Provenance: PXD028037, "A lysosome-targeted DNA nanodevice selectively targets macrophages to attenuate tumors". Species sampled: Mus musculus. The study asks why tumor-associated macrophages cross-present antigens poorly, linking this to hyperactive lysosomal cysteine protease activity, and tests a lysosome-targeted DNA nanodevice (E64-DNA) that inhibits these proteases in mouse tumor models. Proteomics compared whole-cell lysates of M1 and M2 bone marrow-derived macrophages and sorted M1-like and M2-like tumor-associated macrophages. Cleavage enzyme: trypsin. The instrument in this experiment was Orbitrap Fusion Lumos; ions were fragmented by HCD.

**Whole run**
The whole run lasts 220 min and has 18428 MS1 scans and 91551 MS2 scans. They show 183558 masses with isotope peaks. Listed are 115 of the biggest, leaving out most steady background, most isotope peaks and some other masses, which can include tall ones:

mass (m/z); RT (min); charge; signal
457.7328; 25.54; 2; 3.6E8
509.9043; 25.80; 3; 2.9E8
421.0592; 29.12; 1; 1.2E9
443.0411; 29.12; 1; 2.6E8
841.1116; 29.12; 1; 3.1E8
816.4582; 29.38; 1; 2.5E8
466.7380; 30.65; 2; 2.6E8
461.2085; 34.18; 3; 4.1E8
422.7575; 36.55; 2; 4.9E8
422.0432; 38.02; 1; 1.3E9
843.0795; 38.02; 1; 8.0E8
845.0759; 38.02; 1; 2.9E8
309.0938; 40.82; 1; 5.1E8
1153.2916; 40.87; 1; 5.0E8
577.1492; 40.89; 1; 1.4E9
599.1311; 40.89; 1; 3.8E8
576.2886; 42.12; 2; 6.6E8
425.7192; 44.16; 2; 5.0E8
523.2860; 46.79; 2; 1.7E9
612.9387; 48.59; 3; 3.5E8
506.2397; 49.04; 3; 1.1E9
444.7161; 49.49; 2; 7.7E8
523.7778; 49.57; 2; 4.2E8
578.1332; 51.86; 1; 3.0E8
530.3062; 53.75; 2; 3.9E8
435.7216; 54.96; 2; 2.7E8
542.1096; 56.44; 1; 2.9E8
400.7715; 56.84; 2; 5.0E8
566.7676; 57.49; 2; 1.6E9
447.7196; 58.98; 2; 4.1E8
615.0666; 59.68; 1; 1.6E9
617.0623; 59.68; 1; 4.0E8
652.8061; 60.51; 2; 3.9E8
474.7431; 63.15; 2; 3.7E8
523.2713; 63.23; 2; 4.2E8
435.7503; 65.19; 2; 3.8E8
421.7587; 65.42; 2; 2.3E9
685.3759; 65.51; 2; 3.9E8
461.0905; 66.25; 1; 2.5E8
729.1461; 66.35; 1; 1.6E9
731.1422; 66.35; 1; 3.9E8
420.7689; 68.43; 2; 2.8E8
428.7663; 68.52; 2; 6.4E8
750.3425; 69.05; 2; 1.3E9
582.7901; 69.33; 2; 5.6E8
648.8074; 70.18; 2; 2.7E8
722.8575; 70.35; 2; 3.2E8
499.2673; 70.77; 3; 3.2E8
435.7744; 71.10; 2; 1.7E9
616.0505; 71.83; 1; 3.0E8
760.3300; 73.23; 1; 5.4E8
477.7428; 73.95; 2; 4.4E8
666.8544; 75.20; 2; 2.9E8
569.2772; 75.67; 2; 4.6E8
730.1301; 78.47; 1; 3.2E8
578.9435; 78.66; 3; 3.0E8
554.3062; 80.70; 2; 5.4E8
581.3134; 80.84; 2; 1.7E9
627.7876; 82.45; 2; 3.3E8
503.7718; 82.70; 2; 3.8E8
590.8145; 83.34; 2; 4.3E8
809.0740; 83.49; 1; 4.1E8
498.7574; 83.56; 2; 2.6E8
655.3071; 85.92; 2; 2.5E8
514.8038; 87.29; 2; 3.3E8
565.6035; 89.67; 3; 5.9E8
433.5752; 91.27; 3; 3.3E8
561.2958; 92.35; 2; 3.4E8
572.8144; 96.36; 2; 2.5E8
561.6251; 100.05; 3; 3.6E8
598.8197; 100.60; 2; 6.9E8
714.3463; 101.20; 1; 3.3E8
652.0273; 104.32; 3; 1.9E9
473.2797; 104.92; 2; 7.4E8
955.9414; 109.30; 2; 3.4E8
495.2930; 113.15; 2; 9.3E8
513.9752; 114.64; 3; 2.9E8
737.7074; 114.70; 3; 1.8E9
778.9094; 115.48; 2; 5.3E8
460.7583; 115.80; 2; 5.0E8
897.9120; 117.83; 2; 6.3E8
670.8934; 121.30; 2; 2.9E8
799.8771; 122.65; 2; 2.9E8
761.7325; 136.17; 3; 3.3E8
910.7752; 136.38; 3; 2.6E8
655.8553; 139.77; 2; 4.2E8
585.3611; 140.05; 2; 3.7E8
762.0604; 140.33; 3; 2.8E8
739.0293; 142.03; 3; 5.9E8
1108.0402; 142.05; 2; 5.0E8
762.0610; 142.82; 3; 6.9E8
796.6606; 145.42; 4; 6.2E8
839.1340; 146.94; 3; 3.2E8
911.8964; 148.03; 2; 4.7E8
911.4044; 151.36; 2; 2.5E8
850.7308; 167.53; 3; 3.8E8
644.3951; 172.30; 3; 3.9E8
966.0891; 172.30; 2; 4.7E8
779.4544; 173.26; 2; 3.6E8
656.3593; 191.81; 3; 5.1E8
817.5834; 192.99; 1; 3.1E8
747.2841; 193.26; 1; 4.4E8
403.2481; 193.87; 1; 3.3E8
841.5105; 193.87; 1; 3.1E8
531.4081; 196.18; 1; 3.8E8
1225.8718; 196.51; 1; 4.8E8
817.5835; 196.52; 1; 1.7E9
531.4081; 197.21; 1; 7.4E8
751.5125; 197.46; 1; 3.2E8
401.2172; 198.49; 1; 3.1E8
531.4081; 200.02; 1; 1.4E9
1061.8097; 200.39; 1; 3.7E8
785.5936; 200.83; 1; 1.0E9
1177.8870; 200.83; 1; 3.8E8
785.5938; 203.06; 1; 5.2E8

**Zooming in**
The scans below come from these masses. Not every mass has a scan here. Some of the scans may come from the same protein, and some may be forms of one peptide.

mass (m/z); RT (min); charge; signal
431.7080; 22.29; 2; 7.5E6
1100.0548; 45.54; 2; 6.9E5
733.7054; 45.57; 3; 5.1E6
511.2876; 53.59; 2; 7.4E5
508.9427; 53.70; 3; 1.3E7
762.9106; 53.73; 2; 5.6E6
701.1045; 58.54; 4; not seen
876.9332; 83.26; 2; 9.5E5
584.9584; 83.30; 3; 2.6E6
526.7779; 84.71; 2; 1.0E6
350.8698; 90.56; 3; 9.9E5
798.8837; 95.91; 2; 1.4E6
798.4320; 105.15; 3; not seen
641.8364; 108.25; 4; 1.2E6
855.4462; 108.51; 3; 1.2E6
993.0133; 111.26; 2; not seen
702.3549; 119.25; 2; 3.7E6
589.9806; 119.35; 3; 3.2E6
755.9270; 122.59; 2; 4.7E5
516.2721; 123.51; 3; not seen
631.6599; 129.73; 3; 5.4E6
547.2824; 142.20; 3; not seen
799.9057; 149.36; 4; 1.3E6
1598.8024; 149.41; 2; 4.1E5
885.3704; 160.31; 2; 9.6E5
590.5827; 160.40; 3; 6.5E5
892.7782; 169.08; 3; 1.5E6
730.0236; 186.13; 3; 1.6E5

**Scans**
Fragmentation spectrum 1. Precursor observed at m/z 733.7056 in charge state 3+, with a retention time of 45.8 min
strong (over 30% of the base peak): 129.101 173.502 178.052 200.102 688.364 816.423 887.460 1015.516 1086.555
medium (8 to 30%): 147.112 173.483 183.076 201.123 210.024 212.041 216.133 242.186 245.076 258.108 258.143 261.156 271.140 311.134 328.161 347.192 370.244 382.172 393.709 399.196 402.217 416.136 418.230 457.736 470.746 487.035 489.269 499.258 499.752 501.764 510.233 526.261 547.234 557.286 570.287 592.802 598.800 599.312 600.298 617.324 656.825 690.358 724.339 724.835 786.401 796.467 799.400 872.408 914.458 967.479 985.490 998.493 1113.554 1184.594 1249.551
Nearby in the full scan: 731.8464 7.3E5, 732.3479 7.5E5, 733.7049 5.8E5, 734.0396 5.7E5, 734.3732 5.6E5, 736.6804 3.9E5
Assignment: LKQSAEEQAQAQAQAQAAAEK
Confidence: confident
Close rivals: nothing close
Peak labels: y9 at 887.46; y7 at 688.36; y1-H2O at 129.10; y8 at 816.42; internal-QA at 200.10; y10 at 1015.52; y11 at 1086.56; y5 at 489.27; b9 at 985.49; y8-NH3 at 799.40; y3 at 347.19; y4 at 418.23; b8 at 914.46; y10-NH3 at 998.49; y10-H2O 2+ at 499.26; b10 at 1113.55; internal-QAQ at 328.16; b2 at 242.19; y6-NH3 at 600.30; y6 at 617.32; b7 at 786.40; internal-AQA at 271.14; y1 at 147.11; b11 at 1184.59; b8 2+ at 457.74; y12-H2O 2+ at 598.80; y6-H2O at 599.31; b3 at 370.24; y2-H2O at 258.14; b11 2+ at 592.80; internal-EQ at 258.11; b10 2+ at 557.29; internal-QAQA at 399.20; b12 2+ at 656.83; y10-NH3 2+ at 499.75; b7 2+ at 393.71; b9-H2O at 967.48

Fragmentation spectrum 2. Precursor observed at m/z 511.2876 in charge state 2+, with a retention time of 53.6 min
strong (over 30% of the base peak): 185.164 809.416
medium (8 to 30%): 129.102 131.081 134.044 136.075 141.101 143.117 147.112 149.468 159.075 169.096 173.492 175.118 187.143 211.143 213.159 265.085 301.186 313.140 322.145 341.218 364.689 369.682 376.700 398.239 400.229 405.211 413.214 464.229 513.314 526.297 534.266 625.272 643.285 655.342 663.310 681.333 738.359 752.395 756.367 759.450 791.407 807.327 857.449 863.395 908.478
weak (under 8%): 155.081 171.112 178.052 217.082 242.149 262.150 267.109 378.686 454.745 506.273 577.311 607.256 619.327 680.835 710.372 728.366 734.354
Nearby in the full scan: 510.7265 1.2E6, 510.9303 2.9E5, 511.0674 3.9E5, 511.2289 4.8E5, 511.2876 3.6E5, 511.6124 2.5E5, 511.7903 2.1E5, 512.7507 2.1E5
Assignment: LVGPELHEK
Confidence: confident
Close rivals: nothing close
Peak labels: y7 at 809.42; a2 at 185.16; y7 2+ at 405.21; b2 at 213.16; y3 at 413.21; y6 2+ at 376.70; y6 at 752.40; y1-H2O at 129.10; y1 at 147.11; y4 at 526.30; b8-H2O at 857.45; y5 at 655.34; y8 at 908.48; y7-H2O at 791.41; y8 2+ at 454.75

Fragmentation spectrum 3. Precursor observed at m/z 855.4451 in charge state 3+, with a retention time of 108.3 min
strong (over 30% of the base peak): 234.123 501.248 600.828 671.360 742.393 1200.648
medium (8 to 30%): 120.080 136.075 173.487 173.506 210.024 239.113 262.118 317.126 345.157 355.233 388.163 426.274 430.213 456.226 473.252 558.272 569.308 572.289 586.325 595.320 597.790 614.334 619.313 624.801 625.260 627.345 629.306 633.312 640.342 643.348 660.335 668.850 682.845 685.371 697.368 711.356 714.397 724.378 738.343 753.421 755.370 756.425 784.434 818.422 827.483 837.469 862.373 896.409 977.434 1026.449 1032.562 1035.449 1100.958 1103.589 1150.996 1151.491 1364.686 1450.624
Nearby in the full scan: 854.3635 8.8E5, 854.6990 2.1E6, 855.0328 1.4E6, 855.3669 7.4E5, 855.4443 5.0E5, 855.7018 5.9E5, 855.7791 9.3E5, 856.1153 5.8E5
Assignment: THEEQLKEAQAVPATLQELEATK
Confidence: fairly confident
Close rivals: nothing close
Peak labels: y11 at 1200.65; y11 2+ at 600.83; b12 2+ at 682.85; b6 at 738.34; b11 2+ at 633.31; b2 at 239.11; y9 at 1032.56; b5 at 625.26; b12 at 1364.69; b11-NH3 2+ at 624.80; y7 at 818.42; b10 2+ at 597.79; y10 at 1103.59

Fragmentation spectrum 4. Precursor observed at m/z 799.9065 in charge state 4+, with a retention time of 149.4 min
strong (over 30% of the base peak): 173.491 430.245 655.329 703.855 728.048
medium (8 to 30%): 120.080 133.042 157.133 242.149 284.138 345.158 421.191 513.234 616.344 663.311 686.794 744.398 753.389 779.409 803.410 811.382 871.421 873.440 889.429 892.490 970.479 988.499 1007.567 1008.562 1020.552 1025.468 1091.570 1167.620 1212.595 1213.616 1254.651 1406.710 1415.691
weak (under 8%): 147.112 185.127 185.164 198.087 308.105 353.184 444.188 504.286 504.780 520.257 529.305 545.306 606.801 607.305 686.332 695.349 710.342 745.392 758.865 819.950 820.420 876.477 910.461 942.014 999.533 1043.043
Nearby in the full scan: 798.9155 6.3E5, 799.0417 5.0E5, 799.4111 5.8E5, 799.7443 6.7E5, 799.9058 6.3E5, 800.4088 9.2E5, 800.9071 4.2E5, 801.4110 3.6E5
Assignment: VLSGSSSEAAVPSVC[Carbamidomethyl]FLVPPPNQEAQEAVAR
Confidence: fairly confident
Close rivals: nothing close
Peak labels: y13 2+ at 703.86; y12 2+ at 655.33; b11 at 988.50; immonium C(cam) at 133.04; y7 at 744.40; immonium F at 120.08; b10 at 889.43; y13 at 1406.71; internal-AAV at 242.15; internal-C[Carbamidomethyl]FL at 421.19; b11-H2O at 970.48; y11 at 1212.60; y14 2+ at 753.39; y8 at 873.44; internal-PPPNQE at 663.31; b10-H2O at 871.42; y11 2+ isotope at 607.31; internal-VC[Carbamidomethyl]FL at 520.26; y11 2+ at 606.80; y13-NH3 2+ at 695.35; y5 at 545.31; a2 at 185.16

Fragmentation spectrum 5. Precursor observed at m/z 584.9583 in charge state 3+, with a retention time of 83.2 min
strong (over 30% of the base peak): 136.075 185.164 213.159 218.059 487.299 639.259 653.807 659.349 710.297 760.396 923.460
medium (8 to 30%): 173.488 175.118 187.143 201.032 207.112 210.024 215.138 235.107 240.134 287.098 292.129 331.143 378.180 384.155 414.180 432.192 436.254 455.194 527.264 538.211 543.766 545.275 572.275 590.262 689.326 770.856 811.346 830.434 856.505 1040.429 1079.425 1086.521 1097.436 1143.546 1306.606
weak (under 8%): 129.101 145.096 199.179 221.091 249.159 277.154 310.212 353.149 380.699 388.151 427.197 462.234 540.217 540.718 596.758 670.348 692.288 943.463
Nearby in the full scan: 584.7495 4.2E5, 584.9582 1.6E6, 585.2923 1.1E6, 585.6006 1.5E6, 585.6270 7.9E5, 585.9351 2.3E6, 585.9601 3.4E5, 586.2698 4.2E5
Assignment: VLYAYGYYTGDPSKR
Confidence: confident
Close rivals: nothing close
Peak labels: y4 at 487.30; immonium Y at 136.08; a2 at 185.16; y8 at 923.46; y7 at 760.40; y11 2+ at 653.81; y6 at 659.35; b2 at 213.16; internal-YA-CO at 207.11; y10 at 1143.55; internal-YA at 235.11; y13 2+ at 770.86; y12 2+ at 689.33; y10 2+ at 572.28; internal-YGY at 384.16; y1 at 175.12; y9 at 1086.52; internal-YAYG at 455.19; y9 2+ at 543.77; internal-AYG at 292.13; y11 at 1306.61; internal-LY-CO at 249.16; y8 2+ at 462.23; internal-LY at 277.15; y7 2+ at 380.70; internal-YG at 221.09
Probably mixed in: GC[Carbamidomethyl]ITIIGGGDTATC[Carbamidomethyl]C[Carbamidomethyl]AK (3+, m/z 585.60): b2 at 218.06; b3 at 331.14; y3 at 378.18; b4 at 432.19; y4 at 538.21; b5 at 545.28; y5 at 639.26; y6 at 710.30; y7 at 811.35; y11 at 1097.44

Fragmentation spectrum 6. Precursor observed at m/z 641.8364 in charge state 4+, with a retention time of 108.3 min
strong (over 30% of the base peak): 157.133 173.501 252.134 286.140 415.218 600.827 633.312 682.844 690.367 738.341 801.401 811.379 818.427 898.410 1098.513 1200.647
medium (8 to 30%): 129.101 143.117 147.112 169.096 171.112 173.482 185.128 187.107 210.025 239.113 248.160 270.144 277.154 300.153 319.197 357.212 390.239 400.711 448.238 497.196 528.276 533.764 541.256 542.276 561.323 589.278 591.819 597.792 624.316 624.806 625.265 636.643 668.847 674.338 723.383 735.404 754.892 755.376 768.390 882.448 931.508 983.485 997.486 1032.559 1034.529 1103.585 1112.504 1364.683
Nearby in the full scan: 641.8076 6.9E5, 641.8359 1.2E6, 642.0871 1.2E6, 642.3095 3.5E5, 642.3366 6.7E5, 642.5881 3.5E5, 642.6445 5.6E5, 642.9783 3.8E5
The same neutral mass as scan 3, in a different charge state and at about the same time. The peaks in common include scan 3's b11 2+, b12, b12 2+, y7, y9, y10, y11 and y11 2+.
Assignment: THEEQLKEAQAVPATLQELEATK
Confidence: confident
Close rivals: nothing close
Peak labels: b11 2+ at 633.31; y7 at 818.43; b12 2+ at 682.84; y6 at 690.37; b6 at 738.34; internal-LEAT at 415.22; y11 at 1200.65; internal-PAT-H2O at 252.13; y11 2+ at 600.83; y7-NH3 at 801.40; y1 at 147.11; internal-AV-CO at 143.12; b2 at 239.11; b10 2+ at 597.79; y5 at 561.32; internal-PA at 169.10; y11-H2O 2+ at 591.82; y8 at 931.51; b5 at 625.27; y9 at 1032.56; internal-AV at 171.11; internal-PAT at 270.14; y4 at 448.24; b12 at 1364.68; y7-H2O 2+ at 400.71; b9 2+ at 533.76; y1-H2O at 129.10; y3 at 319.20; y2 at 248.16; b4 at 497.20; y10 at 1103.59; b10-NH3 2+ at 589.28; b12-NH3 2+ at 674.34

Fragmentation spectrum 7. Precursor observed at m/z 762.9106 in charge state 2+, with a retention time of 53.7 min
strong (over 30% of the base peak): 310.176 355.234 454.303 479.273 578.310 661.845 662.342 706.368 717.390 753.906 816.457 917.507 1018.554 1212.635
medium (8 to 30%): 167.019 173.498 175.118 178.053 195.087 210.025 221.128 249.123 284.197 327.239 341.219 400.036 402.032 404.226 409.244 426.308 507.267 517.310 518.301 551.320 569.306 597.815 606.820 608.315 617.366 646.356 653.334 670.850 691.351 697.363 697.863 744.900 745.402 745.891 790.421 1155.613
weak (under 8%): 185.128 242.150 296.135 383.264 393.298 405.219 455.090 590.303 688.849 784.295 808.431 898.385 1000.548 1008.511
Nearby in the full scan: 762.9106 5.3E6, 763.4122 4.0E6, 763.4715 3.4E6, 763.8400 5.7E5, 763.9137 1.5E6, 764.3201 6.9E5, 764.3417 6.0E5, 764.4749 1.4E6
Assignment: LAQGHTTVAELTQR
Confidence: confident
Close rivals: nothing close
Peak labels: y9 at 1018.55; p-H2O 2+ at 753.91; y8 at 917.51; y6 at 717.39; y12-NH3 2+ at 662.34; y11 at 1212.64; y7 at 816.46; y10 2+ at 578.31; y13 2+ at 706.37; y12-H2O 2+ at 661.85; a5 at 479.27; y10-H2O 2+ at 569.31; b5 at 507.27; y4 at 517.31; y12 2+ at 670.85; y10 at 1155.61; y11-H2O 2+ at 597.82; y11 2+ at 606.82; b6 at 608.32; y5 at 646.36; y1 at 175.12; y13-H2O 2+ isotope at 697.86; y13-H2O 2+ at 697.36; y3 at 404.23; internal-GH at 195.09; b8-H2O at 790.42; b7-H2O at 691.35; b10 at 1008.51; b8 at 808.43; b2 at 185.13; y9-H2O at 1000.55; b6-H2O at 590.30; internal-GHT at 296.14

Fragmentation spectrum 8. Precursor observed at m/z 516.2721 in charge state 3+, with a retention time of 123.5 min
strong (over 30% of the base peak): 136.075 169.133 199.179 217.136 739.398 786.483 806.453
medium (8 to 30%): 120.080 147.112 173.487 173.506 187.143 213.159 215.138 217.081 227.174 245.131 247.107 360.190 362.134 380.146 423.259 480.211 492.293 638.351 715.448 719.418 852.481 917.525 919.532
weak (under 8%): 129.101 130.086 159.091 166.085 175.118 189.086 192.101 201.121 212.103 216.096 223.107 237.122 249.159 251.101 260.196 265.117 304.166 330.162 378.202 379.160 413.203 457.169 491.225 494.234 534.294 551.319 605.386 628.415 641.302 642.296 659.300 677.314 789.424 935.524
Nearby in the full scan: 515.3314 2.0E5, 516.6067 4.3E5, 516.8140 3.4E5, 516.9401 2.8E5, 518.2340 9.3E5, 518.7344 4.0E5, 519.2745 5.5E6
Assignment: YSELTTLTSQYIK
Confidence: confident
Close rivals: nothing close
Peak labels: y6 at 739.40; immonium Y at 136.08; y5 at 638.35; y1 at 147.11; y3 at 423.26; b3-H2O at 362.13; y7 at 852.48; internal-TSQY at 480.21; b3 at 380.15; a2 at 223.11; y1-H2O at 129.10; y2 at 260.20; b6-H2O at 677.31; y4 at 551.32; internal-SQY at 379.16; b2 at 251.10; y8-H2O at 935.52; y1-NH3 at 130.09; y4-NH3 at 534.29
Probably mixed in: IISNLFLGR (2+, m/z 516.81): y1 at 175.12; b2 at 227.17; y4 at 492.29; y6 at 719.42; y7 at 806.45; y8 at 919.53

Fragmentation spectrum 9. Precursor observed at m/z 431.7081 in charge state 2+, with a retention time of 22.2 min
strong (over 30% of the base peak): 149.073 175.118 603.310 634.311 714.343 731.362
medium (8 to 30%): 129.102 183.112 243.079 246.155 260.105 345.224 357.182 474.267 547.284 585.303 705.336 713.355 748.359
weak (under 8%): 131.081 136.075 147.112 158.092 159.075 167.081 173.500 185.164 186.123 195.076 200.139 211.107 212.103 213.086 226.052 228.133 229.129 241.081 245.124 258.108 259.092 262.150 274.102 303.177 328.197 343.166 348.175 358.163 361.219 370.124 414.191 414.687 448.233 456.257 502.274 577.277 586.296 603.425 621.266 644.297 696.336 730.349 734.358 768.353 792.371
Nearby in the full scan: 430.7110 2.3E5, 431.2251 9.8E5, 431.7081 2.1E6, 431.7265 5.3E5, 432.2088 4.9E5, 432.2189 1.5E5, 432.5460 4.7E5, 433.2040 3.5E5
Assignment: MQEEVAR
Confidence: confident
Close rivals: nothing close
Peak labels: y5 at 603.31; y6-NH3 at 714.34; y6 at 731.36; y1 at 175.12; y4 at 474.27; y6-H2O 2+ at 357.18; y3 at 345.22; y2 at 246.16; b2 at 260.11; b2-NH3 at 243.08; y5-H2O at 585.30; y6-H2O at 713.36; y2-NH3 at 229.13; y1-NH3 at 158.09; internal-EE-H2O at 241.08; internal-EE at 259.09; y4-H2O at 456.26; internal-QE at 258.11; y3-NH3 at 328.20; internal-EEV at 358.16

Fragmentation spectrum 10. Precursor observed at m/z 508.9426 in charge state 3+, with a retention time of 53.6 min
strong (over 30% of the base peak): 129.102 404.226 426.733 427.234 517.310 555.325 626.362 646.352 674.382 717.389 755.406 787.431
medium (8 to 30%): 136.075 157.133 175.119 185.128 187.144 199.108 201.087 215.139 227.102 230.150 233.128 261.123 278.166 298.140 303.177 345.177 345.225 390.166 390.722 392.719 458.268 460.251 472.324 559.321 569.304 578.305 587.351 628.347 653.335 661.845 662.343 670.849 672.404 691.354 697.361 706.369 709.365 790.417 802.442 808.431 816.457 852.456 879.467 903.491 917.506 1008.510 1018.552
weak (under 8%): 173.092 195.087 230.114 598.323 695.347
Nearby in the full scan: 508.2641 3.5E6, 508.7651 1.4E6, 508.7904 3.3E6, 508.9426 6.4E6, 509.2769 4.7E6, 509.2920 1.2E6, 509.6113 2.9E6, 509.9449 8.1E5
Same neutral mass as scan 7, in a different charge state and at about the same time. The peaks in common include scan 7's y5, y6, y7, y8, y9, y10 2+, y12 2+ and y13 2+.
Assignment: LAQGHTTVAELTQR
Confidence: confident
Close rivals: nothing close
Peak labels: y6 at 717.39; y4 at 517.31; y3 at 404.23; y5 at 646.35; y1 at 175.12; a2 at 157.13; y12-NH3 2+ at 662.34; y9 at 1018.55; b2 at 185.13; y13 2+ at 706.37; y8 at 917.51; y12-H2O 2+ at 661.85; y7 at 816.46; y10-H2O 2+ at 569.30; b7 at 709.37; y13-H2O 2+ at 697.36; b7-H2O at 691.35; b8 at 808.43; b10 at 1008.51; y5-H2O at 628.35; b8-H2O at 790.42; y2 at 303.18; y12 2+ at 670.85; y10 2+ at 578.31; b9 at 879.47
Probably mixed in: YPEAPPSVR (2+, m/z 508.26): b2 at 261.12; b3 at 390.17; y5 at 555.33; y6 at 626.36; y7 at 755.41; y8 at 852.46

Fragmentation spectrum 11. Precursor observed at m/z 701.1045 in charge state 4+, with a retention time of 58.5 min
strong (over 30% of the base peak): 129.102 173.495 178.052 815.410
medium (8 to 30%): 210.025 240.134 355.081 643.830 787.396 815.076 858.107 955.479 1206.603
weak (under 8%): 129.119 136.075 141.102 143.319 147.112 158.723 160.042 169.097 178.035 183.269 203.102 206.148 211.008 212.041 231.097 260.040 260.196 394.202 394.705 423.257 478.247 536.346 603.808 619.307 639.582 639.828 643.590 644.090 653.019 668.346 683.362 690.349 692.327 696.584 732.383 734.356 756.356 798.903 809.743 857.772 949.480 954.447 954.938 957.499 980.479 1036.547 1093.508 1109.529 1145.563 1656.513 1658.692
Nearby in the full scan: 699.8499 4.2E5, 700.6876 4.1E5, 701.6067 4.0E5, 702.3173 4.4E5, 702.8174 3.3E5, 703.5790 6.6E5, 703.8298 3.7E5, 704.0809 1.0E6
Assignment: TEKPLSRPDAQDEKPSENQDLYLK
Confidence: fairly confident
Close rivals: nothing close
Peak labels: y21 3+ isotope at 815.41; y1-H2O at 129.10; y21 3+ at 815.08; y10 at 1206.60; y9 at 1109.53; a2 at 203.10; b13 2+ at 734.36; y10 2+ at 603.81; y1 at 147.11; y12 2+ at 732.38; b2 at 231.10; y2 at 260.20; immonium Y at 136.08; y4 at 536.35; y22 3+ at 857.77; y3 at 423.26

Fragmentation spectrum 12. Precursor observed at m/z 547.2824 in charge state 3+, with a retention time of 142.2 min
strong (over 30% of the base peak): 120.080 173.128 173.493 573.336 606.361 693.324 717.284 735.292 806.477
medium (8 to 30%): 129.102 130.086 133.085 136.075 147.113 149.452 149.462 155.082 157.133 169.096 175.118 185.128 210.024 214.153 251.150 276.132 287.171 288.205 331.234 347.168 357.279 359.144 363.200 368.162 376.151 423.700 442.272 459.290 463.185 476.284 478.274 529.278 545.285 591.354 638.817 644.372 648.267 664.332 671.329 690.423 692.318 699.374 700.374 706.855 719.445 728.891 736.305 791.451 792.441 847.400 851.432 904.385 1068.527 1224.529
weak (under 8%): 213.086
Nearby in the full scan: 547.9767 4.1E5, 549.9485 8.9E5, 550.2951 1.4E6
Assignment: DPYSGQSVSLFQALK
Confidence: confident
Close rivals: nothing close
Peak labels: y7 at 806.48; immonium F at 120.08; y5 at 606.36; b7 at 735.29; b7-H2O at 717.28; b6 at 648.27; internal-FQA at 347.17; y6 at 719.45; immonium Y at 136.08; y1 at 147.11; y4 at 459.29; y3 at 331.23; b4 at 463.19; y1-NH3 at 130.09; b3 at 376.15; y1-H2O at 129.10; b2 at 213.09

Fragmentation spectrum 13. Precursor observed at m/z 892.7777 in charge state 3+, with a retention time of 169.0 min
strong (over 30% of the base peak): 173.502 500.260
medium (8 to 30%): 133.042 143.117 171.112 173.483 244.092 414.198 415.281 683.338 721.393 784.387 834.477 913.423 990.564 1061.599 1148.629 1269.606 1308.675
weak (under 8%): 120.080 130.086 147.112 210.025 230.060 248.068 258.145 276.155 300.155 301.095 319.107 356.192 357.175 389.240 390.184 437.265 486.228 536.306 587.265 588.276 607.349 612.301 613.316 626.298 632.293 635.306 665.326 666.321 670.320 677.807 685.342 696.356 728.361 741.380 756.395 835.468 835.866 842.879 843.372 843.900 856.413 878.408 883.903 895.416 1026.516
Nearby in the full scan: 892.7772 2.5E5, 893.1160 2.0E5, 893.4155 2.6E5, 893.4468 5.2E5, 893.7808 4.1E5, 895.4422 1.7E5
Assignment: AVENPTATEIQDVC[Carbamidomethyl]SAVGLNAFLEK
Confidence: confident
Close rivals: nothing close
Peak labels: y9 at 990.56; y12 at 1308.68; b2 at 171.11; b7 at 683.34; y6 at 721.39; internal-EN at 244.09; b9 at 913.42; y11 at 1148.63; b4 at 414.20; a2 at 143.12; y7 at 834.48; b12 at 1269.61; y10 at 1061.60; b8 at 784.39; immonium C(cam) at 133.04; internal-C[Carbamidomethyl]SA-H2O at 301.10; b10 at 1026.52; y4 at 536.31; internal-IQD at 357.18; y3 at 389.24; y2 at 276.16; y5 at 607.35; b6 at 612.30; y1 at 147.11; internal-C[Carbamidomethyl]SA at 319.11; y2-H2O at 258.15; b3 at 300.16; internal-C[Carbamidomethyl]S at 248.07; internal-GLNA at 356.19; b9-H2O at 895.42; internal-PTATEI at 613.32; a8 at 756.40; immonium F at 120.08; b7-NH3 at 666.32; b7-H2O at 665.33; internal-C[Carbamidomethyl]S-H2O at 230.06; y1-NH3 at 130.09

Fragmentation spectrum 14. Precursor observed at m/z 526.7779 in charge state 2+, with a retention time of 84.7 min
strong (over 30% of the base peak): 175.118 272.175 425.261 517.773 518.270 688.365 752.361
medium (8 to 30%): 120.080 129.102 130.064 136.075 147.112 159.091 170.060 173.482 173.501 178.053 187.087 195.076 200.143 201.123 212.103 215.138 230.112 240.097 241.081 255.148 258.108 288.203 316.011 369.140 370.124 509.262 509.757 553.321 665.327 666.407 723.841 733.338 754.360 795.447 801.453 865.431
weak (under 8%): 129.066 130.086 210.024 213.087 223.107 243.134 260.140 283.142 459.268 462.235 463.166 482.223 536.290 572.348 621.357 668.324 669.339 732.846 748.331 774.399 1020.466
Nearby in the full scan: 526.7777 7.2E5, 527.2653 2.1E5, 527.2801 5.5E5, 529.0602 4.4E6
Assignment: QEELQHLR
Confidence: confident
Close rivals: nothing close
Peak labels: p-NH3 2+ at 518.27; p-H2O 2+ at 517.77; y1 at 175.12; y3 at 425.26; y4 at 553.32; y6 at 795.45; y2 at 288.20; y5 at 666.41; b2-NH3 at 241.08; b3-NH3 at 370.12; b2-H2O at 240.10; internal-EL-CO at 215.14; b2 at 258.11; a2 at 230.11; b3-H2O at 369.14; b4-H2O at 482.22; b6-NH3 at 748.33; internal-EL at 243.13; y4-NH3 at 536.29

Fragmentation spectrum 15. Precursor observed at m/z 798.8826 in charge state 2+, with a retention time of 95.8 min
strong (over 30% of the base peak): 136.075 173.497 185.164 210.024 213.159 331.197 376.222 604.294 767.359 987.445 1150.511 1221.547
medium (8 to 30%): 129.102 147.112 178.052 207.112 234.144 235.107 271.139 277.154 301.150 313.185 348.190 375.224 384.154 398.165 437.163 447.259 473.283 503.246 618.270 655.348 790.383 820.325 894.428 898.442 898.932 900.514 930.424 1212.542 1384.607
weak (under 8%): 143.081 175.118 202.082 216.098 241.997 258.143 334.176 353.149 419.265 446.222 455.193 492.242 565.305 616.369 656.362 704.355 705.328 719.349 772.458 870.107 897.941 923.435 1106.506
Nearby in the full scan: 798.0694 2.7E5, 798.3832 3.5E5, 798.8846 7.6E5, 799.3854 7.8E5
Against scan 5, the neutral mass is about 156.10 Da lighter. The peaks in common include that scan's b2. Moved by the same mass: that scan's y4 to 331.20 (y3 here), y6 to 503.25 (y5 here), y7 to 604.29 (y6 here), y8 to 767.36 (y7 here), y9 to 930.42 (y8 here).
Assignment: VLYAYGYYTGDPSK
Confidence: confident
Close rivals: nothing close
Peak labels: y3 at 331.20; immonium Y at 136.08; y9 at 987.45; b2 at 213.16; a2 at 185.16; y10 at 1150.51; y11 at 1221.55; y7 at 767.36; b3 at 376.22; y6 at 604.29; y12 at 1384.61; y5 at 503.25; internal-YA-CO at 207.11; y8 at 930.42; internal-YA at 235.11; b4 at 447.26; y1 at 147.11; internal-LY at 277.15; internal-LYA at 348.19; p-NH3 2+ at 790.38; internal-YGY at 384.15; y1-H2O at 129.10; y3-H2O at 313.19; y2 at 234.14; internal-YTGD at 437.16; internal-YAYG at 455.19; y4 at 446.22; a4 at 419.27

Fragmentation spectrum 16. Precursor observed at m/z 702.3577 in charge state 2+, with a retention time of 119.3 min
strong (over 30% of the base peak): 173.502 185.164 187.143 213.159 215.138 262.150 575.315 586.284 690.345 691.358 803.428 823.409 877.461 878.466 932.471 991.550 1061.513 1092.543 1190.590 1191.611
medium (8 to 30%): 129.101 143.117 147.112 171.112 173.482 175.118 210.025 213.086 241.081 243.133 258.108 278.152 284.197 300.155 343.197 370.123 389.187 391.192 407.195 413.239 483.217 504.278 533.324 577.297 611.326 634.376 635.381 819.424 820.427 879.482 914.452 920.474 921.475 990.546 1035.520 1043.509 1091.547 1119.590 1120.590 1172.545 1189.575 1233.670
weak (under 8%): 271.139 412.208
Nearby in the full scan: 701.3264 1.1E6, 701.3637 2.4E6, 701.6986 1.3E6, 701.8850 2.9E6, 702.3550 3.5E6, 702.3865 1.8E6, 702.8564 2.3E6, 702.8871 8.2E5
Assignment: TLQEEIDALESR
Confidence: confident
Close rivals: nothing close
Peak labels: a2 at 187.14; y6 at 690.35; y9 at 1061.51; y10-H2O 2+ at 586.28; y8 at 932.47; y7 at 803.43; y5 at 575.32; b2 at 215.14; y2 at 262.15; y10 at 1189.58; internal-EI at 243.13; y3 at 391.19; internal-QE at 258.11; y4 at 504.28; y10-NH3 at 1172.55; internal-IDAL at 413.24; y8-H2O at 914.45; internal-IDA at 300.16; y1 at 175.12; y9-H2O at 1043.51; b3 at 343.20
Probably mixed in: LVVGNTEIGIEMK (2+, m/z 701.88): y1 at 147.11; b2 at 213.16; y2 at 278.15; y3 at 407.20; y5 at 577.30; y7 at 819.42; y8 at 920.47; y10 at 1091.55

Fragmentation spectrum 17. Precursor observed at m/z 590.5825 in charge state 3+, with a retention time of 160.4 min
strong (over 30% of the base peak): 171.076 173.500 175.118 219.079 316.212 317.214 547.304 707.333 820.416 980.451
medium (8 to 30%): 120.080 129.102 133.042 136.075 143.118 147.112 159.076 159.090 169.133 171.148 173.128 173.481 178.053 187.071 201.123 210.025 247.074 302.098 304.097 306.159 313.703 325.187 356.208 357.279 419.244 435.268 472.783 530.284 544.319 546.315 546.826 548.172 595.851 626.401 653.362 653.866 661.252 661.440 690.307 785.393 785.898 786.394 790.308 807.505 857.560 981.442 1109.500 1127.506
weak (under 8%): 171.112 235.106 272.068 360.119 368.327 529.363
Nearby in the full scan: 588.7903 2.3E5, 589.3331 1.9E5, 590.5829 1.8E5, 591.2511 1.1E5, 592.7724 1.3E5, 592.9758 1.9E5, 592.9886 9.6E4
Assignment: DMGEDLEC[Carbamidomethyl]LC[Carbamidomethyl]QIMR
Confidence: confident
Close rivals: nothing close
Peak labels: y5 at 707.33; a2 at 219.08; y6 at 820.42; y4 at 547.30; y7 at 980.45; y1 at 175.12; immonium C(cam) at 133.04; y3 at 419.24; b2 at 247.07; y2 at 306.16; y5-NH3 at 690.31; internal-GED at 302.10; b6 at 661.25; y8 at 1109.50; b3 at 304.10; y4-NH3 at 530.28; b7 at 790.31; b5 at 548.17

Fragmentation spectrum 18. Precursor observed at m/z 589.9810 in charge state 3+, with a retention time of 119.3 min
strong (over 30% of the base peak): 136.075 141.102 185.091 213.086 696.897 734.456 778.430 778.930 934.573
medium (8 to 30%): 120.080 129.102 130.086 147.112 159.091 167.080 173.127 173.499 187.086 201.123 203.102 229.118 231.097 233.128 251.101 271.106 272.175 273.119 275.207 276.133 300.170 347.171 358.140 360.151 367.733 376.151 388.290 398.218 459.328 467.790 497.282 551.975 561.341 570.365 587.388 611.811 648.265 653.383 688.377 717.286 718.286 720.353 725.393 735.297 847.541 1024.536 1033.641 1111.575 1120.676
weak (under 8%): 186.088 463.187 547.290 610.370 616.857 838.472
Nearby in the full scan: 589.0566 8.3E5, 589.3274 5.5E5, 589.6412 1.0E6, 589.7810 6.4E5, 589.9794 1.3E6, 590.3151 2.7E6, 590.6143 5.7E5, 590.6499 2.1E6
Relative to scan 12, the neutral mass is about 128.10 Da heavier. Recurring here: that scan's b2, b3, b4, b6, b7 and y1. Shifted by that mass: that scan's y3 to 459.33 (y4 here), y4 to 587.39 (y5 here), y5 to 734.46 (y6 here), y6 to 847.54 (y7 here), y7 to 934.57 (y8 here).
Assignment: DPYSGQSVSLFQALKK
Confidence: confident
Close rivals: nothing close
Peak labels: y8 at 934.57; immonium Y at 136.08; y13 2+ at 696.90; a2 at 185.09; y6 at 734.46; b2 at 213.09; y14 2+ isotope at 778.93; y14 2+ at 778.43; y1-H2O at 129.10; y12 2+ at 653.38; immonium F at 120.08; y7 at 847.54; y10 at 1120.68; b3 at 376.15; y13-NH3 2+ at 688.38; b7 at 735.30; y1 at 147.11; y4 at 459.33; y5 at 587.39; y2 at 275.21; b6 at 648.27; internal-SGQ at 273.12; internal-FQA at 347.17; y1-NH3 at 130.09; internal-SL at 201.12; y9 at 1033.64; y3 at 388.29; b3-H2O at 358.14; b7-H2O at 717.29; y5-NH3 at 570.37; y8 2+ at 467.79; internal-SL-CO at 173.13; internal-YS at 251.10; internal-FQ at 276.13; internal-SGQS at 360.15; y6 2+ at 367.73; b4 at 463.19; internal-GQ at 186.09

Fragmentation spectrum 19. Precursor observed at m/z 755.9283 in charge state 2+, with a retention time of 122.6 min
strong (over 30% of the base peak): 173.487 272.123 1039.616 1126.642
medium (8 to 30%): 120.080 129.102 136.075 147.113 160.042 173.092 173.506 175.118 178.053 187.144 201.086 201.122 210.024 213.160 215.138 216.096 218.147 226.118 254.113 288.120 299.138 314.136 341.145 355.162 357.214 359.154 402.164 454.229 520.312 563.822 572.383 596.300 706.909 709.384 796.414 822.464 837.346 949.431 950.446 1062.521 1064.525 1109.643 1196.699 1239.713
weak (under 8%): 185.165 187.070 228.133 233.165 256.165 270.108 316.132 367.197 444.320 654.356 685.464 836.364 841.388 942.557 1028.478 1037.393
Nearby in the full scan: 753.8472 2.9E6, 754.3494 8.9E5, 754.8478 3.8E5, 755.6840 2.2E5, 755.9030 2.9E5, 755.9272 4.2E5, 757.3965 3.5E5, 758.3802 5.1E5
Assignment: EAALSPEQIQILAK
Confidence: confident
Close rivals: nothing close
Peak labels: y9 at 1039.62; y10 at 1126.64; b3 at 272.12; y9 2+ at 520.31; b2 at 201.09; internal-PEQIQI at 709.38; b5-H2O at 454.23; b3-H2O at 254.11; y11 at 1239.71; y1-H2O at 129.10; y1 at 147.11; a2 at 173.09; internal-PEQIQ at 596.30; internal-PEQ at 355.16; y2 at 218.15; y10 2+ at 563.82; y2-NH3 at 201.12; internal-SPE at 314.14; y5 at 572.38; y4 at 444.32; y6 at 685.46; y8 at 942.56; internal-AAL at 256.17; b4-H2O at 367.20

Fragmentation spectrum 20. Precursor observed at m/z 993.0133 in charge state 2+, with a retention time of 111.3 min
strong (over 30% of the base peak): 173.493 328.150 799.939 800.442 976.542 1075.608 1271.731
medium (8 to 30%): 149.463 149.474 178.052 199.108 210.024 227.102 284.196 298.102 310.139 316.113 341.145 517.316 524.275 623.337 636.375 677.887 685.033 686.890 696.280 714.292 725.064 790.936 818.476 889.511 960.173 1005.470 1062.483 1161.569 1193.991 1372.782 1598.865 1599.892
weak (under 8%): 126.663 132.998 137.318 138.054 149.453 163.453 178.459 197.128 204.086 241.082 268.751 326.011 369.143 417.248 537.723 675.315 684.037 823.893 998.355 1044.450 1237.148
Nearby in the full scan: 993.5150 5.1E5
Assignment: EEGAPETPVVSATTVGTLAR
Confidence: fairly confident
Close rivals: nothing close
Peak labels: y13 at 1271.73; internal-PET at 328.15; y10 at 976.54; y11 at 1075.61; y16 2+ isotope at 800.44; y16 2+ at 799.94; y16 at 1598.87; internal-PE at 227.10; y16-H2O 2+ at 790.94; b3-H2O at 298.10; y14 at 1372.78; b3 at 316.11; internal-PETPVV at 623.34; y8 at 818.48; b7 at 714.29; b7-H2O at 696.28; internal-PET-H2O at 310.14; y13 2+ at 636.38; y5 at 517.32; y14-H2O 2+ at 677.89; y9 at 889.51; internal-TP at 199.11; internal-PETPV at 524.28; y14 2+ at 686.89; b4-H2O at 369.14; b2-H2O at 241.08; internal-PV at 197.13

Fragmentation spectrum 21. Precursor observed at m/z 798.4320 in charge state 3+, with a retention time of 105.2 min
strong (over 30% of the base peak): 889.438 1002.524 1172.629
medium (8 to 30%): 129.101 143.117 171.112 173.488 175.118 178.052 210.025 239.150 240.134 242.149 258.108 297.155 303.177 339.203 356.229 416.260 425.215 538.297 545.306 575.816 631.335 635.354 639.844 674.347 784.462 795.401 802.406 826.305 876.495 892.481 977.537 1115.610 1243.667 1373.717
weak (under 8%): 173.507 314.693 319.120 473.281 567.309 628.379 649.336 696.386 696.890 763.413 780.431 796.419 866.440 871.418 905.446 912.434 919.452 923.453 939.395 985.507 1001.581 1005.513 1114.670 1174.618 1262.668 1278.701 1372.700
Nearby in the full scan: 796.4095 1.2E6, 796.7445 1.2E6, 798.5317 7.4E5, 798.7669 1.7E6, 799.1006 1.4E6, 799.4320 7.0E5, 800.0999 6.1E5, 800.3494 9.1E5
Assignment: QKVPAQQLQEAGILSQEELQR
Confidence: confident
Close rivals: nothing close
Peak labels: y7 at 889.44; y8 at 1002.52; y10 at 1172.63; y6 at 802.41; y5 at 674.35; b3 at 356.23; y4 at 545.31; b12 2+ at 639.84; y11 at 1243.67; y1 at 175.12; y9 at 1115.61; internal-PAQ at 297.16; b2-NH3 at 240.13; y3 at 416.26; internal-QL at 242.15; internal-PAQQ at 425.22; internal-GI-CO at 143.12; y2 at 303.18; b12-NH3 2+ at 631.34; b2-H2O at 239.15; b3-NH3 at 339.20; internal-PAQQL at 538.30; internal-GI at 171.11; internal-QE at 258.11; b6-NH3 at 635.35; b10 2+ at 575.82; b8-NH3 at 876.50; b7-NH3 at 763.41; b13 2+ isotope at 696.89; b13 2+ at 696.39; y8-NH3 at 985.51; b7 at 780.43; y12 at 1372.70; y7-H2O at 871.42

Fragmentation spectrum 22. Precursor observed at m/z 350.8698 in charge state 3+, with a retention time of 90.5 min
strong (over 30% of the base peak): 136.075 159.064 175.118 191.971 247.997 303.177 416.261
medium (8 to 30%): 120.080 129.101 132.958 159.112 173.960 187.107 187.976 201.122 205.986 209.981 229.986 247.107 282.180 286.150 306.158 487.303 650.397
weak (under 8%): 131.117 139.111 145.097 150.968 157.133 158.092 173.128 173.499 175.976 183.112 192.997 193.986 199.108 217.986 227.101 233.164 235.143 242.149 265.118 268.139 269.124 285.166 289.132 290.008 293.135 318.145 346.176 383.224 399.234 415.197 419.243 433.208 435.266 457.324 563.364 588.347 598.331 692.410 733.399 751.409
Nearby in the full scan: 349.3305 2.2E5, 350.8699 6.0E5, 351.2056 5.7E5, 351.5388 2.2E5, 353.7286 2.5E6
Assignment: LSVYTALQR
Confidence: confident
Close rivals: nothing close
Peak labels: y3 at 416.26; y1 at 175.12; y2 at 303.18; immonium Y at 136.08; y4 at 487.30; y2-NH3 at 286.15; b3-H2O at 282.18; b2 at 201.12; y5 at 588.35; y1-NH3 at 158.09; y6 at 751.41; y6-H2O at 733.40; a2 at 173.13; b2-H2O at 183.11; y3-NH3 at 399.23; y2-H2O at 285.17

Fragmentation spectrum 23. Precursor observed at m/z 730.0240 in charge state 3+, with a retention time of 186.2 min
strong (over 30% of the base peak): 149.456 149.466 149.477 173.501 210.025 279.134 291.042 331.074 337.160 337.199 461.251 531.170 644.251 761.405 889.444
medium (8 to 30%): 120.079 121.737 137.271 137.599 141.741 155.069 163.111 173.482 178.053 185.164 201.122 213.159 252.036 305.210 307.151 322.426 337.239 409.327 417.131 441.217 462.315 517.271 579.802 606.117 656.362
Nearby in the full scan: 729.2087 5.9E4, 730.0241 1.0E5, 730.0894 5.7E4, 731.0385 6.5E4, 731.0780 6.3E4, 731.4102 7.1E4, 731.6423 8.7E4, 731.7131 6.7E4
Assignment: C[Pyro-carbamidomethyl]LC[Carbamidomethyl]NLVLSSPTAQMLAAEAR
Confidence: tentative
Close rivals: nothing close
Peak labels: b5 at 644.25; b4 at 531.17; y7 at 761.41; y8 at 889.44; y5 at 517.27; y11 2+ at 579.80; b3 at 417.13

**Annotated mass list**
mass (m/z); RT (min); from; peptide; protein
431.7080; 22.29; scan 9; MQEEVAR; Plec
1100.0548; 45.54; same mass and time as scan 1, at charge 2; LKQSAEEQAQAQAQAQAAAEK; Plec
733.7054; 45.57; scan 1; LKQSAEEQAQAQAQAQAAAEK; Plec
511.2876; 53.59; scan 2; LVGPELHEK; Plec
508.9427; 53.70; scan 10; LAQGHTTVAELTQR; Plec
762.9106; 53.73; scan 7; LAQGHTTVAELTQR; Plec
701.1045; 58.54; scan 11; TEKPLSRPDAQDEKPSENQDLYLK; Bach1
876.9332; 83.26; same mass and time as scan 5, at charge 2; VLYAYGYYTGDPSKR; Mgst3
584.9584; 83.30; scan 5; VLYAYGYYTGDPSKR; Mgst3
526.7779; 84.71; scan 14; QEELQHLR; Plec
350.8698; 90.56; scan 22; LSVYTALQR; Plec
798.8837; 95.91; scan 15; VLYAYGYYTGDPSK; Mgst3
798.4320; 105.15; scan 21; QKVPAQQLQEAGILSQEELQR; Plec
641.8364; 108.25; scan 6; THEEQLKEAQAVPATLQELEATK; Plec
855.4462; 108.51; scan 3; THEEQLKEAQAVPATLQELEATK; Plec
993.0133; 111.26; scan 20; EEGAPETPVVSATTVGTLAR; Plec
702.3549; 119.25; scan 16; TLQEEIDALESR; Pfdn4
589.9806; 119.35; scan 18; DPYSGQSVSLFQALKK; Plec
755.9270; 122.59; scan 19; EAALSPEQIQILAK; Bach1
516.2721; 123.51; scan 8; YSELTTLTSQYIK; Plec
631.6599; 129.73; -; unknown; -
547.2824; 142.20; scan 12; DPYSGQSVSLFQALK; Plec
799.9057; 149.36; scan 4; VLSGSSSEAAVPSVC[Carbamidomethyl]FLVPPPNQEAQEAVAR; Plec
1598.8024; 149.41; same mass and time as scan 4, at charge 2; VLSGSSSEAAVPSVC[Carbamidomethyl]FLVPPPNQEAQEAVAR; Plec
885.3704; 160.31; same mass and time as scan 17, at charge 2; DMGEDLEC[Carbamidomethyl]LC[Carbamidomethyl]QIMR; Eif4g2
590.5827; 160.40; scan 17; DMGEDLEC[Carbamidomethyl]LC[Carbamidomethyl]QIMR; Eif4g2
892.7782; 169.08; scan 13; AVENPTATEIQDVC[Carbamidomethyl]SAVGLNAFLEK; Srp19
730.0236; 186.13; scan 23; C[Pyro-carbamidomethyl]LC[Carbamidomethyl]NLVLSSPTAQMLAAEAR (only a guess); Ric8a, if the peptide is right

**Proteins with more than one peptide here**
- Scans 1, 2, 3, 4, 6, 7, 8, 9, 10, 12, 14, 18, 20, 21 and 22: 13 peptides of Plectin (Plec, Q9QXS1). These scans cover residues 152-171, 986-1016, 1252-1274, 1468-1480, 1542-1548, 1564-1571, 2262-2282, 2795-2829, 2854-2862, 3230-3238 and 3251-3266 of its 4691 residues.
- Scans 5 and 15: 2 peptides of Glutathione S-transferase 3, mitochondrial (Mgst3, Q9CPU4). These scans cover residues 98-112 of its 153 residues.
- Scans 11 and 19: 2 peptides of Transcription regulator protein BACH1 (Bach1, P97302). These scans cover residues 348-371 and 630-643 of its 739 residues.